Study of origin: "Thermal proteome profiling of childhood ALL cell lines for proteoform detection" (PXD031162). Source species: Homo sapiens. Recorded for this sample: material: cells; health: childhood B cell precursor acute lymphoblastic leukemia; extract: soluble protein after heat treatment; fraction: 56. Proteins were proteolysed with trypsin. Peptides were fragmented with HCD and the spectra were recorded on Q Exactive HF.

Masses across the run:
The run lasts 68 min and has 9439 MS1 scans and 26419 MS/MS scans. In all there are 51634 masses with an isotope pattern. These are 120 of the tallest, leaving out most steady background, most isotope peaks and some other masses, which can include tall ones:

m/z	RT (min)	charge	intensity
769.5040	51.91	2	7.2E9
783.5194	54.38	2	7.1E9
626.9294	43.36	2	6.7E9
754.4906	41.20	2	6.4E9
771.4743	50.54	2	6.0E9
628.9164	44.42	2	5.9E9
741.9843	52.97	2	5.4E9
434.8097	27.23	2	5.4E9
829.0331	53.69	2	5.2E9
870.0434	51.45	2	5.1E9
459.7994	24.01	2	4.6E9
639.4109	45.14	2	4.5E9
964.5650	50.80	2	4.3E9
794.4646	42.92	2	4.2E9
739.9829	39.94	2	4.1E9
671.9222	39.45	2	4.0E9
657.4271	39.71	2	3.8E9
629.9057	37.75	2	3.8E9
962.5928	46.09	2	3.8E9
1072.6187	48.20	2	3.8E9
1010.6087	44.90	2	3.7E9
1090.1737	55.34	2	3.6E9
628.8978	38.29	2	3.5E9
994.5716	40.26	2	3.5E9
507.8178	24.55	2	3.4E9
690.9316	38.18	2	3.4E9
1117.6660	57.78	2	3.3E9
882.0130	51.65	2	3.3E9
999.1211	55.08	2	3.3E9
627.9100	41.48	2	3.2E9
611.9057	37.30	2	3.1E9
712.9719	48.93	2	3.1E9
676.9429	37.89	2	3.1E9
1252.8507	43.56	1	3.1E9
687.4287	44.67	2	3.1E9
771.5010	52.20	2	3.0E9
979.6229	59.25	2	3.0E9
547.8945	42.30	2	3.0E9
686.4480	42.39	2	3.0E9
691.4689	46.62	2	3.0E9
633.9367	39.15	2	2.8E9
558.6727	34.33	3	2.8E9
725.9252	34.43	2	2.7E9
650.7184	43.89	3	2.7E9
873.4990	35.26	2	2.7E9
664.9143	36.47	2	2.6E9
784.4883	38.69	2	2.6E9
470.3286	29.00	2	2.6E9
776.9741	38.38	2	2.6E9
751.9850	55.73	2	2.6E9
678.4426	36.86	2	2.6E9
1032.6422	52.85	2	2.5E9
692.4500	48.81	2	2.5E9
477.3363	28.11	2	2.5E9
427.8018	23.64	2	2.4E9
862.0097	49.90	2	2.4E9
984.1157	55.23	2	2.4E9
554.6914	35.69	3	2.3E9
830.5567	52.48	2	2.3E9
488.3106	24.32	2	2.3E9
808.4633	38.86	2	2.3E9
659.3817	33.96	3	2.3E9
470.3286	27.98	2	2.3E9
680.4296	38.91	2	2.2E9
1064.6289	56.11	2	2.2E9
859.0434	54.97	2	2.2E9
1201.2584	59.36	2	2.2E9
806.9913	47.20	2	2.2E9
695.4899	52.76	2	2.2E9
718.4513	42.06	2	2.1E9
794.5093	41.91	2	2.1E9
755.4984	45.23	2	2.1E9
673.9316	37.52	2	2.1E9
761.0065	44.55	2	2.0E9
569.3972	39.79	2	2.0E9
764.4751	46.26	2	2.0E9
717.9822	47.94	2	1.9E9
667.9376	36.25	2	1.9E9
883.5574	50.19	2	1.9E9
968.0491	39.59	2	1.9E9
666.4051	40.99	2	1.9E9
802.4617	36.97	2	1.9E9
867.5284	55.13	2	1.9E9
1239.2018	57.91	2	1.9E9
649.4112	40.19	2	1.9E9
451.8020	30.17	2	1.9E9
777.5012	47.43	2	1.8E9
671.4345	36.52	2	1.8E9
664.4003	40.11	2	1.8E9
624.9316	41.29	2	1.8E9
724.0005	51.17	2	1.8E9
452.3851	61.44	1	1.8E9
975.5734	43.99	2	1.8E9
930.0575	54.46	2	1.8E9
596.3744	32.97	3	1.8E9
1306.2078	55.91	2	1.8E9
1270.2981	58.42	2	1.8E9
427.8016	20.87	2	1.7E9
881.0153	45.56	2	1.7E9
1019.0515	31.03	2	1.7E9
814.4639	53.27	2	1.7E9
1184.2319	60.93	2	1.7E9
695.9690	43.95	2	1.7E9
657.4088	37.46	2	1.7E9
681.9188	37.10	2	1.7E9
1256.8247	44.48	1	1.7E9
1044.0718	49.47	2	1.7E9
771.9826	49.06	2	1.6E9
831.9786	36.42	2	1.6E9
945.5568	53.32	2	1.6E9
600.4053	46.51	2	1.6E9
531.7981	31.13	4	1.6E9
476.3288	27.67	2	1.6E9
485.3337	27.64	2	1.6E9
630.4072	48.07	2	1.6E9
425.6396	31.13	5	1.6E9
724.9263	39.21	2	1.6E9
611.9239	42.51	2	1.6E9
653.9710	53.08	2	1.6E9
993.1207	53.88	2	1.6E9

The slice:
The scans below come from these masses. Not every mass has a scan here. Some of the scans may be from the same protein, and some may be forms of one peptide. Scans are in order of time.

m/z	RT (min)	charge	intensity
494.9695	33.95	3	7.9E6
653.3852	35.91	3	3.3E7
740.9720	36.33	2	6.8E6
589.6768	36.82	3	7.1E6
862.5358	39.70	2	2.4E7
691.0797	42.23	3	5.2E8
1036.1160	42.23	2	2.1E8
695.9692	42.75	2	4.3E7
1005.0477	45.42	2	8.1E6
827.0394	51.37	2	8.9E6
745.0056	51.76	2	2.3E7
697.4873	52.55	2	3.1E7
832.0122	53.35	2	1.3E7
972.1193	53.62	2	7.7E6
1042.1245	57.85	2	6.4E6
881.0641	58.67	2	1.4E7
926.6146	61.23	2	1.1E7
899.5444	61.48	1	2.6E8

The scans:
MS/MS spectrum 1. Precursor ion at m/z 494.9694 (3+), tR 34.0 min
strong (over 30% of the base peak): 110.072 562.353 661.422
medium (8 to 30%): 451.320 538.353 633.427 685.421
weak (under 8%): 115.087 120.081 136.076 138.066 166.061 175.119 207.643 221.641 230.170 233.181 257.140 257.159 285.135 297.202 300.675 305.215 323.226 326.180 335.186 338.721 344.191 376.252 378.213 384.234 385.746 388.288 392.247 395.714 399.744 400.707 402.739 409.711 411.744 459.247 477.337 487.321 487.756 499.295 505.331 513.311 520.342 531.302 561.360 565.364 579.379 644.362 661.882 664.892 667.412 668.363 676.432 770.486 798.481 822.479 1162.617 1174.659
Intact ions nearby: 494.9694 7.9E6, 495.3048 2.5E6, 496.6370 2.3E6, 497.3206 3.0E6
Potential peptides:
1) [TMTpro]-SLGVHFSK[TMTpro], very high
Protein: Arf-GAP with coiled-coil, ANK repeat and PH domain-containing protein 2 (ACAP2, Q15057) (or a close relative)
Explained peaks: 451.320 = y1, 538.353 = y2, 685.421 = y3, 822.479 = y4, 411.744 = y4++, 392.247 = b1, 505.331 = b2, 562.353 = b3, 661.422 = b4, 798.481 = b5, 399.744 = b5++, 520.342 = y2-H2O, 667.412 = y3-H2O, 402.739 = y4-H2O++, 487.321 = b2-H2O, 477.337 = a2, 633.427 = a4, 770.486 = a5, 257.140 = int(HF-CO), 285.135 = int(HF), 110.072 = H immonium, 120.081 = F immonium, 305.215 = tag ion

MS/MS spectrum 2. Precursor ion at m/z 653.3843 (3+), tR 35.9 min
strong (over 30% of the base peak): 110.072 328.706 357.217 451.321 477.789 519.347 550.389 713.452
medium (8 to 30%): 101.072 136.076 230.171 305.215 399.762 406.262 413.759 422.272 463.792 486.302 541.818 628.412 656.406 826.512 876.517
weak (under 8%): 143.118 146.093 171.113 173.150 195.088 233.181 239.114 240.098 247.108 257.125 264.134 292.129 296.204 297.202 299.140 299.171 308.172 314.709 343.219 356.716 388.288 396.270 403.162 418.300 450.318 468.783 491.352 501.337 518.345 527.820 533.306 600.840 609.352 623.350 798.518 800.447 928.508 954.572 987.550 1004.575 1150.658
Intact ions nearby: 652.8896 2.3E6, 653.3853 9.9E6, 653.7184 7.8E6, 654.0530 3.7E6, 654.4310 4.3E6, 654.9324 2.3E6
Potential peptides:
1) [TMTpro]-TLHGLQQYYVK[TMTpro], very high
Protein: ATP-dependent RNA helicase DDX39A (DDX39A, O00148) (or a close relative)
Explained peaks: 451.321 = y1, 550.389 = y2, 713.452 = y3, 876.517 = y4, 1004.575 = y5, 406.262 = b1, 519.347 = b2, 656.406 = b3, 328.706 = b3++, 357.217 = b4++, 826.512 = b5, 413.759 = b5++, 954.572 = b6, 477.789 = b6++, 541.818 = b7++, 623.350 = b8++, 987.550 = y5-NH3, 501.337 = b2-H2O, 468.783 = b6-H2O++, 533.306 = b7-NH3++, 491.352 = a2, 628.412 = a3, 798.518 = a5, 143.118 = int(GL-CO), 171.113 = int(GL), 195.088 = int(HG), 257.125 = int(QQ), 264.134 = int(QY-CO), 292.129 = int(QY), 299.171 = int(GLQ), 308.172 = int(LHG), 101.072 = Q immonium, 110.072 = H immonium, 136.076 = Y immonium, 305.215 = tag ion

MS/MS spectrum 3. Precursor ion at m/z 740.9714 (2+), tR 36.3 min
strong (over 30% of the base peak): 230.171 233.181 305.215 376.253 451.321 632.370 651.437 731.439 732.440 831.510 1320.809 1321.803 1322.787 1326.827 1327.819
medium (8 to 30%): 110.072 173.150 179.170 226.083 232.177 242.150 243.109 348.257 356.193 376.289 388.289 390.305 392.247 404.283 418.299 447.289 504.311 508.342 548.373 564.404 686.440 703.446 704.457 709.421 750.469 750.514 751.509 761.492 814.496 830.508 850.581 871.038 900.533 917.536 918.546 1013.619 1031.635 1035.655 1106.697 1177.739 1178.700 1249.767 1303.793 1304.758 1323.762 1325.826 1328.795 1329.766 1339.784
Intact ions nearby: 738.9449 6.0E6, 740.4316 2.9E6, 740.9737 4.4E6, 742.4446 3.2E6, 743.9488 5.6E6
Potential peptides:
1) [TMTpro]-AAGQVVSLK[TMTpro], very high
Protein: Pseudouridylate synthase 1 homolog (PUS1, Q9Y606)
Explained peaks: 451.321 = y1, 564.404 = y2, 651.437 = y3, 376.253 = b1, 447.289 = b2, 504.311 = b3, 632.370 = b4, 731.439 = b5, 830.508 = b6, 917.536 = b7, 348.257 = a1, 703.446 = a5, 356.193 = int(AGQV), 305.215 = tag ion

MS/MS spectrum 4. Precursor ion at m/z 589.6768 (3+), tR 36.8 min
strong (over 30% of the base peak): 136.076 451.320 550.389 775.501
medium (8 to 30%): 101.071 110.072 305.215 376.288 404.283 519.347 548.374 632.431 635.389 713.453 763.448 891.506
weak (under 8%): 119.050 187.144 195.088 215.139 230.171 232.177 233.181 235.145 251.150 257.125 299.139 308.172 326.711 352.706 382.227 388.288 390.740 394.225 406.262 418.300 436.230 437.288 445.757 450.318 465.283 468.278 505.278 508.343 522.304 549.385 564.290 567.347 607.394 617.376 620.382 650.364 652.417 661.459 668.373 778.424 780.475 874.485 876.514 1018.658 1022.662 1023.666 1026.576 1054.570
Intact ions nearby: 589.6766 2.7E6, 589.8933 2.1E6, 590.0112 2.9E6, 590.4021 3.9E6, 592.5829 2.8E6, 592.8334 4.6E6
Relative to scan 2, the neutral mass is about 191.12 Da lighter. Shared peaks include that scan's y1, y2, y3 and y4. Moved by the same mass, divided by the ion's charge: scan 2's b1 to 215.139 (b2 here), b3 to 465.283 (b4 here), b5 to 635.389 (b6 here), b6 to 763.448 (b7 here), b6++ to 382.227 (b7++ here).
Potential peptides:
1) LTLHGLQQYYVK[TMTpro], very high
Protein: ATP-dependent RNA helicase DDX39A (DDX39A, O00148) (or a close relative)
Explained peaks: 451.320 = y1, 550.389 = y2, 713.453 = y3, 876.514 = y4, 215.139 = b2, 465.283 = b4, 522.304 = b5, 635.389 = b6, 763.448 = b7, 382.227 = b7++, 891.506 = b8, 1054.570 = b9, 617.376 = b6-H2O, 874.485 = b8-NH3, 187.144 = a2, 437.288 = a4, 607.394 = a6, 1026.576 = a9, 195.088 = int(HG), 251.150 = int(LH), 257.125 = int(QQ), 308.172 = int(LHG), 436.230 = int(HGLQ), 101.071 = Q immonium, 110.072 = H immonium, 136.076 = Y immonium, 305.215 = tag ion

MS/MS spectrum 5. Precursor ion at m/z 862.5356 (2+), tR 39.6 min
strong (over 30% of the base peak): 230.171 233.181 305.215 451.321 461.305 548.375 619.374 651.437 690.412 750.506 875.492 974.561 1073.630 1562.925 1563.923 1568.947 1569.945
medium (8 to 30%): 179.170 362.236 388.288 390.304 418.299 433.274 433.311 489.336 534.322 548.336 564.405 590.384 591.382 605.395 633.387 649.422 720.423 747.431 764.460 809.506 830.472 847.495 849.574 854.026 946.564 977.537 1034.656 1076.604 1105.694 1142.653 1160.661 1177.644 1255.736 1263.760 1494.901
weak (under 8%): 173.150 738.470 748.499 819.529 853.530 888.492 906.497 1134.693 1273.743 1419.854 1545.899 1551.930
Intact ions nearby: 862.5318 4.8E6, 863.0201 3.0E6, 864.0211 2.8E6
Compared with scan 3, this peptide measures about 243.13 Da heavier. The peaks in common include that scan's y1, y2 and y3. Shifted by that mass: scan 3's b1 to 619.374 (b4 here), b2 to 690.412 (b5 here), b3 to 747.431 (b6 here), b4 to 875.492 (b7 here), b5 to 974.561 (b8 here).
Potential peptides:
1) [TMTpro]-GVSAAGQVVSLK[TMTpro], very high
Protein: Pseudouridylate synthase 1 homolog (PUS1, Q9Y606)
Explained peaks: 451.321 = y1, 564.405 = y2, 651.437 = y3, 750.506 = y4, 849.574 = y5, 1034.656 = y7, 1105.694 = y8, 1263.760 = y10, 362.236 = b1, 461.305 = b2, 548.336 = b3, 619.374 = b4, 690.412 = b5, 747.431 = b6, 875.492 = b7, 974.561 = b8, 1073.630 = b9, 1160.661 = b10, 1273.743 = b11, 1142.653 = b10-H2O, 1255.736 = b11-H2O, 433.311 = a2, 591.382 = a4, 847.495 = a7, 946.564 = a8, 853.530 = parent-H2O++, 854.026 = parent-NH3++, 305.215 = tag ion

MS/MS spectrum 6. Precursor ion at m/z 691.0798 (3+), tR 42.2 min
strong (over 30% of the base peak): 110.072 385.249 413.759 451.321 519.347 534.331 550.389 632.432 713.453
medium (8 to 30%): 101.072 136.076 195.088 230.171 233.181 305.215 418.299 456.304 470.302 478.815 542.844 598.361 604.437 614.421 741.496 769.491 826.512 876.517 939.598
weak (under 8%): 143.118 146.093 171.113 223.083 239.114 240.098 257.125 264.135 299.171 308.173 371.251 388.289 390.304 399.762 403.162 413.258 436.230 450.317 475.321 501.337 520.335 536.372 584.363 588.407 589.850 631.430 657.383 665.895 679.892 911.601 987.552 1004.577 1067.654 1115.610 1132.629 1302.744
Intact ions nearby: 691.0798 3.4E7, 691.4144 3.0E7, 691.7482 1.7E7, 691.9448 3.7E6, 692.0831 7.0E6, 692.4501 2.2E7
Relative to scan 4, the neutral mass is about 304.21 Da heavier. The peaks in common include that scan's y1, y2, y3 and y4. Shifted by that mass: that scan's b2 to 519.347, b4 to 769.491, b5 to 826.512, b6 to 939.598, b7 to 1067.654.
Potential peptides:
1) [TMTpro]-LTLHGLQQYYVK[TMTpro], very high
Protein: ATP-dependent RNA helicase DDX39A (DDX39A, O00148) (or a close relative)
Explained peaks: 451.321 = y1, 550.389 = y2, 713.453 = y3, 876.517 = y4, 1004.577 = y5, 1132.629 = y6, 1302.744 = y8, 418.299 = b1, 519.347 = b2, 632.432 = b3, 769.491 = b4, 385.249 = b4++, 826.512 = b5, 413.759 = b5++, 939.598 = b6, 470.302 = b6++, 1067.654 = b7, 534.331 = b7++, 598.361 = b8++, 679.892 = b9++, 987.552 = y5-NH3, 1115.610 = y6-NH3, 501.337 = b2-H2O, 614.421 = b3-H2O, 589.850 = b8-NH3++, 390.304 = a1, 604.437 = a3, 741.496 = a4, 911.601 = a6, 143.118 = int(GL-CO), 171.113 = int(GL), 195.088 = int(HG), 257.125 = int(QQ), 299.171 = int(GLQ), 308.173 = int(LHG), 436.230 = int(HGLQ), 101.072 = Q immonium, 110.072 = H immonium, 136.076 = Y immonium, 305.215 = tag ion

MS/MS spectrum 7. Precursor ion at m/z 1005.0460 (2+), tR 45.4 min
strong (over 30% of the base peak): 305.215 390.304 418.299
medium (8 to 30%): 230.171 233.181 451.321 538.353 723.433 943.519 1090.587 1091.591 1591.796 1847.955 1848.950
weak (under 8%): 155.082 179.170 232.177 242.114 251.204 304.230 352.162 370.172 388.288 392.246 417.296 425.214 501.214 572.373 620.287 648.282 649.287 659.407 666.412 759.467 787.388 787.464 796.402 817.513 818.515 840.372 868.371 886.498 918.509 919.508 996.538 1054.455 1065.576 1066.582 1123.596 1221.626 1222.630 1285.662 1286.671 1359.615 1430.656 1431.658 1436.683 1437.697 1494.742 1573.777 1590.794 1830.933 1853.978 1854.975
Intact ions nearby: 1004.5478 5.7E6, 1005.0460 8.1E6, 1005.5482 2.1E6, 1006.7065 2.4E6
Potential peptides: no confident match

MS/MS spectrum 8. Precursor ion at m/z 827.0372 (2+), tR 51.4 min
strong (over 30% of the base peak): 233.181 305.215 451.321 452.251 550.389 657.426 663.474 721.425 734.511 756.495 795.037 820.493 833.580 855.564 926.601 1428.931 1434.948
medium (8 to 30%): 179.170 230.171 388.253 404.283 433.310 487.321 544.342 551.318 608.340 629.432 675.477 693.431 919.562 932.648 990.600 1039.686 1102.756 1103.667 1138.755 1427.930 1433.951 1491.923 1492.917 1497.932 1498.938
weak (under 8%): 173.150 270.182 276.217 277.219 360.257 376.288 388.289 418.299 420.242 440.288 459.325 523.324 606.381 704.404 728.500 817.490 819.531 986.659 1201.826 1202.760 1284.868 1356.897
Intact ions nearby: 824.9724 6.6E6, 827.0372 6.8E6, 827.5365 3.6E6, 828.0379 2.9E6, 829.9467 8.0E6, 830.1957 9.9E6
Potential peptides:
1) [TMTpro]-M[Oxidation]VGLVVAIVK[TMTpro], very high
Protein: Pseudouridylate synthase 1 homolog (PUS1, Q9Y606)
Explained peaks: 451.321 = y1, 550.389 = y2, 663.474 = y3, 734.511 = y4, 833.580 = y5, 932.648 = y6, 1102.756 = y8, 1201.826 = y9, 452.251 = b1, 551.318 = b2, 608.340 = b3, 721.425 = b4, 820.493 = b5, 919.562 = b6, 990.600 = b7, 1202.760 = b9, 433.310 = y1-H2O, 487.321 = b2-CH4SO, 544.342 = b3-CH4SO, 657.426 = b4-CH4SO, 756.495 = b5-CH4SO, 855.564 = b6-CH4SO, 926.601 = b7-CH4SO, 1039.686 = b8-CH4SO, 1138.755 = b9-CH4SO, 523.324 = a2, 693.431 = a4, 795.037 = parent-CH4SO++, 270.182 = int(VGL), 305.215 = tag ion

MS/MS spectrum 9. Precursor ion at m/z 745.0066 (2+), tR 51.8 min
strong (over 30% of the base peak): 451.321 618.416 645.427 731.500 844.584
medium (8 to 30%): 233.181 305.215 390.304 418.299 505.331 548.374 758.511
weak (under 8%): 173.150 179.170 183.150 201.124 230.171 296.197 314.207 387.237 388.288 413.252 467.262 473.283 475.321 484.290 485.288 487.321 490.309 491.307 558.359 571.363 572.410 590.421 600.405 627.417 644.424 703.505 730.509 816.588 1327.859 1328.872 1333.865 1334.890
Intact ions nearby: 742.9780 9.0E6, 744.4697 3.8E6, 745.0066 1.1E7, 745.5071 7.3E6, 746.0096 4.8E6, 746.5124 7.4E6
Potential peptides:
1) [TMTpro]-ISLIIPPK[TMTpro], very high
Protein: Eukaryotic peptide chain release factor subunit 1 (ETF1, P62495)
Explained peaks: 451.321 = y1, 548.374 = y2, 645.427 = y3, 758.511 = y4, 418.299 = b1, 505.331 = b2, 618.416 = b3, 731.500 = b4, 844.584 = b5, 627.417 = y3-H2O, 487.321 = b2-H2O, 600.405 = b3-H2O, 390.304 = a1, 590.421 = a3, 703.505 = a4, 816.588 = a5, 201.124 = int(SL), 296.197 = int(SLI-H2O), 314.207 = int(SLI), 305.215 = tag ion

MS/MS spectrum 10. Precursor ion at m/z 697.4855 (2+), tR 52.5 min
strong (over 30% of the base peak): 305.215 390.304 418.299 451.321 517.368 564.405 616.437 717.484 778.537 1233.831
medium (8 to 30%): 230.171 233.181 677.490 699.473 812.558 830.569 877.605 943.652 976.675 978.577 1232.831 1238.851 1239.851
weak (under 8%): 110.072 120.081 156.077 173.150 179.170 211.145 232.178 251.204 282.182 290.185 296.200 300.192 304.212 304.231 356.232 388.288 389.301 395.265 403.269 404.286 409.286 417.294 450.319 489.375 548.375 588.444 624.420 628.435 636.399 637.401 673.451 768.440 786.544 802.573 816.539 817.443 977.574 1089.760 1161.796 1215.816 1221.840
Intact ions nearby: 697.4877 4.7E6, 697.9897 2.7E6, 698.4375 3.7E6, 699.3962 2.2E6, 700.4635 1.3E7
Potential peptides:
1) [TMTpro]-IVVTLLK[TMTpro], high
2) [TMTpro]-IVVTILK[TMTpro], very low
Protein: WD repeat- and FYVE domain-containing protein 4 (WDFY4, Q6ZS81) (or a close relative)
Explained peaks, taking the likeliest candidate: 451.321 = y1, 564.405 = y2, 677.490 = y3, 778.537 = y4, 877.605 = y5, 976.675 = y6, 418.299 = b1, 517.368 = b2, 616.437 = b3, 717.484 = b4, 830.569 = b5, 943.652 = b6, 699.473 = b4-H2O, 812.558 = b5-H2O, 390.304 = a1, 489.375 = a2, 588.444 = a3, 802.573 = a5, 282.182 = int(VVT-H2O), 300.192 = int(VVT), 305.215 = tag ion

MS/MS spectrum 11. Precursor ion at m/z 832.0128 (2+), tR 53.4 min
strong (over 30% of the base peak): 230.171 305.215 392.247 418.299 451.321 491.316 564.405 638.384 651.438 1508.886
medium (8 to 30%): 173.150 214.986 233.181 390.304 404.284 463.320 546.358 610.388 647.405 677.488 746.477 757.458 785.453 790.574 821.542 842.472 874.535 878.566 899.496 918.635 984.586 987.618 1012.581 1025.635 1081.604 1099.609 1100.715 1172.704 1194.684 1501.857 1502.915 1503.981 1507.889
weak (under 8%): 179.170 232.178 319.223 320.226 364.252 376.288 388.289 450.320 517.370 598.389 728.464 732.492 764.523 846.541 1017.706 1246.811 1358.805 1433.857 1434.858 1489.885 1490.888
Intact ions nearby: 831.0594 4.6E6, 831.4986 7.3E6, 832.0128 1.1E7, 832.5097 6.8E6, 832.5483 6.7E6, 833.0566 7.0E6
Potential peptides:
1) [TMTpro]-SVFFGGLSIK[TMTpro], very high
Protein: ATP-dependent RNA helicase DDX39A (DDX39A, O00148)
Explained peaks: 451.321 = y1, 564.405 = y2, 651.438 = y3, 764.523 = y4, 821.542 = y5, 878.566 = y6, 1025.635 = y7, 1172.704 = y8, 392.247 = b1, 491.316 = b2, 638.384 = b3, 785.453 = b4, 842.472 = b5, 899.496 = b6, 1012.581 = b7, 1099.609 = b8, 1081.604 = b8-H2O, 1194.684 = b9-H2O, 364.252 = a1, 463.320 = a2, 610.388 = a3, 757.458 = a4, 984.586 = a7, 305.215 = tag ion

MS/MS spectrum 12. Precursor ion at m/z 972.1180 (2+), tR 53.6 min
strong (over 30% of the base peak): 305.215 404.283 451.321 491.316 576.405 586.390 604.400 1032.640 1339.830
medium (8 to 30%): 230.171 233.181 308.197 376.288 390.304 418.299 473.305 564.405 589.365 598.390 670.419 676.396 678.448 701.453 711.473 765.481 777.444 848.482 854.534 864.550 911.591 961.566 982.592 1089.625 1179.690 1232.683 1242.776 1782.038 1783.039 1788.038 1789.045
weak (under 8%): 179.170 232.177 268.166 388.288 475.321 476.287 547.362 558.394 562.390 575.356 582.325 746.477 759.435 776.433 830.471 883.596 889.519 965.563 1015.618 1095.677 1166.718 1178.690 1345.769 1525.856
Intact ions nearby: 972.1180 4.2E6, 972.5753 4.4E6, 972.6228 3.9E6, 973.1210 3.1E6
Potential peptides:
1) [TMTpro]-VSLPPIPAVSNIK[TMTpro], very high
Protein: Ubiquitin-associated protein 1 (UBAP1, Q9NZ09)
Explained peaks: 451.321 = y1, 564.405 = y2, 678.448 = y3, 765.481 = y4, 864.550 = y5, 1032.640 = y7, 1242.776 = y9, 1339.830 = y10, 670.419 = y10++, 404.283 = b1, 491.316 = b2, 604.400 = b3, 701.453 = b4, 911.591 = b6, 1015.618 = y7-NH3, 473.305 = b2-H2O, 586.390 = b3-H2O, 376.288 = a1, 576.405 = a3, 883.596 = a6, 268.166 = int(PAV), 308.197 = int(LPP), 476.287 = int(PPIPA), 575.356 = int(PPIPAV), 582.325 = int(PAVSNI), 305.215 = tag ion

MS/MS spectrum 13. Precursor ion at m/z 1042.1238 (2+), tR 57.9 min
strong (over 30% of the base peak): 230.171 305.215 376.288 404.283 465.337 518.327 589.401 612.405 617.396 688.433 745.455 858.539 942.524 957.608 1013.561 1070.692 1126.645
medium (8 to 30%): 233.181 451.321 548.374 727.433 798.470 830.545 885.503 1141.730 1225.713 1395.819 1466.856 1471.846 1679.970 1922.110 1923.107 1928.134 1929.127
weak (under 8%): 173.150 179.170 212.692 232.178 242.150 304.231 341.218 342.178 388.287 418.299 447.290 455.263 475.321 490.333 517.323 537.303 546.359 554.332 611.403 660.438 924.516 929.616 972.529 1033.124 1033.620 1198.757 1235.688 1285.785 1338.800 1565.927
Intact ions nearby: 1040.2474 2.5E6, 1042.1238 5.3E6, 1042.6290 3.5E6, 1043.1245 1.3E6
Potential peptides: unidentified

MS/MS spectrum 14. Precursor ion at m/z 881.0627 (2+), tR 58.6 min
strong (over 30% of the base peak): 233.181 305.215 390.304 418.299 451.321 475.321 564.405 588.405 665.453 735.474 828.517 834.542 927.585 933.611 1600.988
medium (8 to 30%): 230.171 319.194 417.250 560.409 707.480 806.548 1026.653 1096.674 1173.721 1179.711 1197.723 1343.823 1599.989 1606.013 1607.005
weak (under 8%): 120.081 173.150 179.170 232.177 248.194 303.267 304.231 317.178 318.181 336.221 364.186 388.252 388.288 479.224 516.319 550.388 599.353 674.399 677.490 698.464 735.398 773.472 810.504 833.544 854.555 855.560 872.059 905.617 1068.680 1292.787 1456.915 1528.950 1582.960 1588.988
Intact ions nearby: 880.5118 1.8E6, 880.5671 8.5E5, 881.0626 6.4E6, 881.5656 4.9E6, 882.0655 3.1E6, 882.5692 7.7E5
Potential peptides:
1) [TMTpro]-IGLFVVYTLK[TMTpro], very high
Protein: WD repeat- and FYVE domain-containing protein 4 (WDFY4, Q6ZS81)
Explained peaks: 451.321 = y1, 564.405 = y2, 665.453 = y3, 828.517 = y4, 927.585 = y5, 1026.653 = y6, 1173.721 = y7, 1343.823 = y9, 418.299 = b1, 475.321 = b2, 588.405 = b3, 735.474 = b4, 834.542 = b5, 933.611 = b6, 1096.674 = b7, 1197.723 = b8, 810.504 = y4-H2O, 1179.711 = b8-H2O, 1292.787 = b9-H2O, 390.304 = a1, 560.409 = a3, 707.480 = a4, 806.548 = a5, 905.617 = a6, 1068.680 = a7, 872.059 = parent-H2O++, 318.181 = int(GLF), 364.186 = int(VYT), 417.250 = int(GLFV), 120.081 = F immonium, 305.215 = tag ion

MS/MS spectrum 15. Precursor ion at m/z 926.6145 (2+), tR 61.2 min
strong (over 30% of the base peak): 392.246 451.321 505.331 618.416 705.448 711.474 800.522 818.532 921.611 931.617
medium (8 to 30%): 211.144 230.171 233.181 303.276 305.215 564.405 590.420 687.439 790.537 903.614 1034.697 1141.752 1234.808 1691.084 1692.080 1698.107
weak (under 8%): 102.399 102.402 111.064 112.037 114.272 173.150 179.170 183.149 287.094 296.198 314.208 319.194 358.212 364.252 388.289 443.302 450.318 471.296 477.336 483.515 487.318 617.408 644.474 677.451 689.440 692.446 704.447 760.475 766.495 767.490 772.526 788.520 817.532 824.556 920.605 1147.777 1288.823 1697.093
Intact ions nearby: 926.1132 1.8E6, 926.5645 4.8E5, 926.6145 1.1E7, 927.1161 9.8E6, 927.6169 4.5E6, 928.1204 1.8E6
Potential peptides:
1) [TMTpro]-SLLSLLPLFLK[TMTpro], very high
Protein: WD repeat- and FYVE domain-containing protein 4 (WDFY4, Q6ZS81)
Explained peaks: 451.321 = y1, 564.405 = y2, 711.474 = y3, 824.556 = y4, 921.611 = y5, 1034.697 = y6, 1147.777 = y7, 1234.808 = y8, 392.246 = b1, 505.331 = b2, 618.416 = b3, 705.448 = b4, 818.532 = b5, 931.617 = b6, 1141.752 = b8, 1288.823 = b9, 487.318 = b2-H2O, 687.439 = b4-H2O, 800.522 = b5-H2O, 364.252 = a1, 477.336 = a2, 590.420 = a3, 677.451 = a4, 790.537 = a5, 183.149 = int(LP-CO), 211.144 = int(LP), 296.198 = int(LLS-H2O), 314.208 = int(LLS), 358.212 = int(PLF), 471.296 = int(LPLF), 305.215 = tag ion

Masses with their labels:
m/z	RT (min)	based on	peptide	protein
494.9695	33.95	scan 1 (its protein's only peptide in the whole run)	[TMTpro]-SLGVHFSK[TMTpro]	ACAP2 (or a close relative) (rests on one peptide)
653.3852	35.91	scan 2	[TMTpro]-TLHGLQQYYVK[TMTpro]	DDX39A (or a close relative)
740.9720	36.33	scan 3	[TMTpro]-AAGQVVSLK[TMTpro]	PUS1
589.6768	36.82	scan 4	LTLHGLQQYYVK[TMTpro]	DDX39A (or a close relative)
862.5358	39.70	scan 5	[TMTpro]-GVSAAGQVVSLK[TMTpro]	PUS1
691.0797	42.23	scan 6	[TMTpro]-LTLHGLQQYYVK[TMTpro]	DDX39A (or a close relative)
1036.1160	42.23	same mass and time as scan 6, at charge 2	[TMTpro]-LTLHGLQQYYVK[TMTpro]	DDX39A (or a close relative)
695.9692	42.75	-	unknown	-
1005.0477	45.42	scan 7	unknown	-
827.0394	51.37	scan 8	[TMTpro]-M[Oxidation]VGLVVAIVK[TMTpro]	PUS1
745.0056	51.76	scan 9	[TMTpro]-ISLIIPPK[TMTpro]	ETF1
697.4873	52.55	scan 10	[TMTpro]-IVVTLLK[TMTpro]	WDFY4 (or a close relative)
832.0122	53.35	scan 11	[TMTpro]-SVFFGGLSIK[TMTpro]	DDX39A
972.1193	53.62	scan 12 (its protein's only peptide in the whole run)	[TMTpro]-VSLPPIPAVSNIK[TMTpro]	UBAP1 (rests on one peptide)
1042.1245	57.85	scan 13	unknown	-
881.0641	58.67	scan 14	[TMTpro]-IGLFVVYTLK[TMTpro]	WDFY4
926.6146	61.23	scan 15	[TMTpro]-SLLSLLPLFLK[TMTpro]	WDFY4
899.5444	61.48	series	probably an ethoxylated polymer, in a series 44.026 Da apart in neutral mass	-

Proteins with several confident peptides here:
- Scans 2, 4, 6 and 11: 3 peptides of ATP-dependent RNA helicase DDX39A (DDX39A, O00148). These scans cover residues 145-154 and 256-267 of its 427 residues. 2 of the peptides could also come from a close relative.
- Scans 3, 5 and 8: 3 peptides of Pseudouridylate synthase 1 homolog (PUS1, Q9Y606). These scans cover residues 148-159 and 297-306 of its 427 residues.
- Scans 10, 14 and 15: 3 peptides of WD repeat- and FYVE domain-containing protein 4 (WDFY4, Q6ZS81). These scans cover residues 68-78, 550-556 and 1550-1559 of its 3184 residues. 1 of the peptides could also come from a close relative.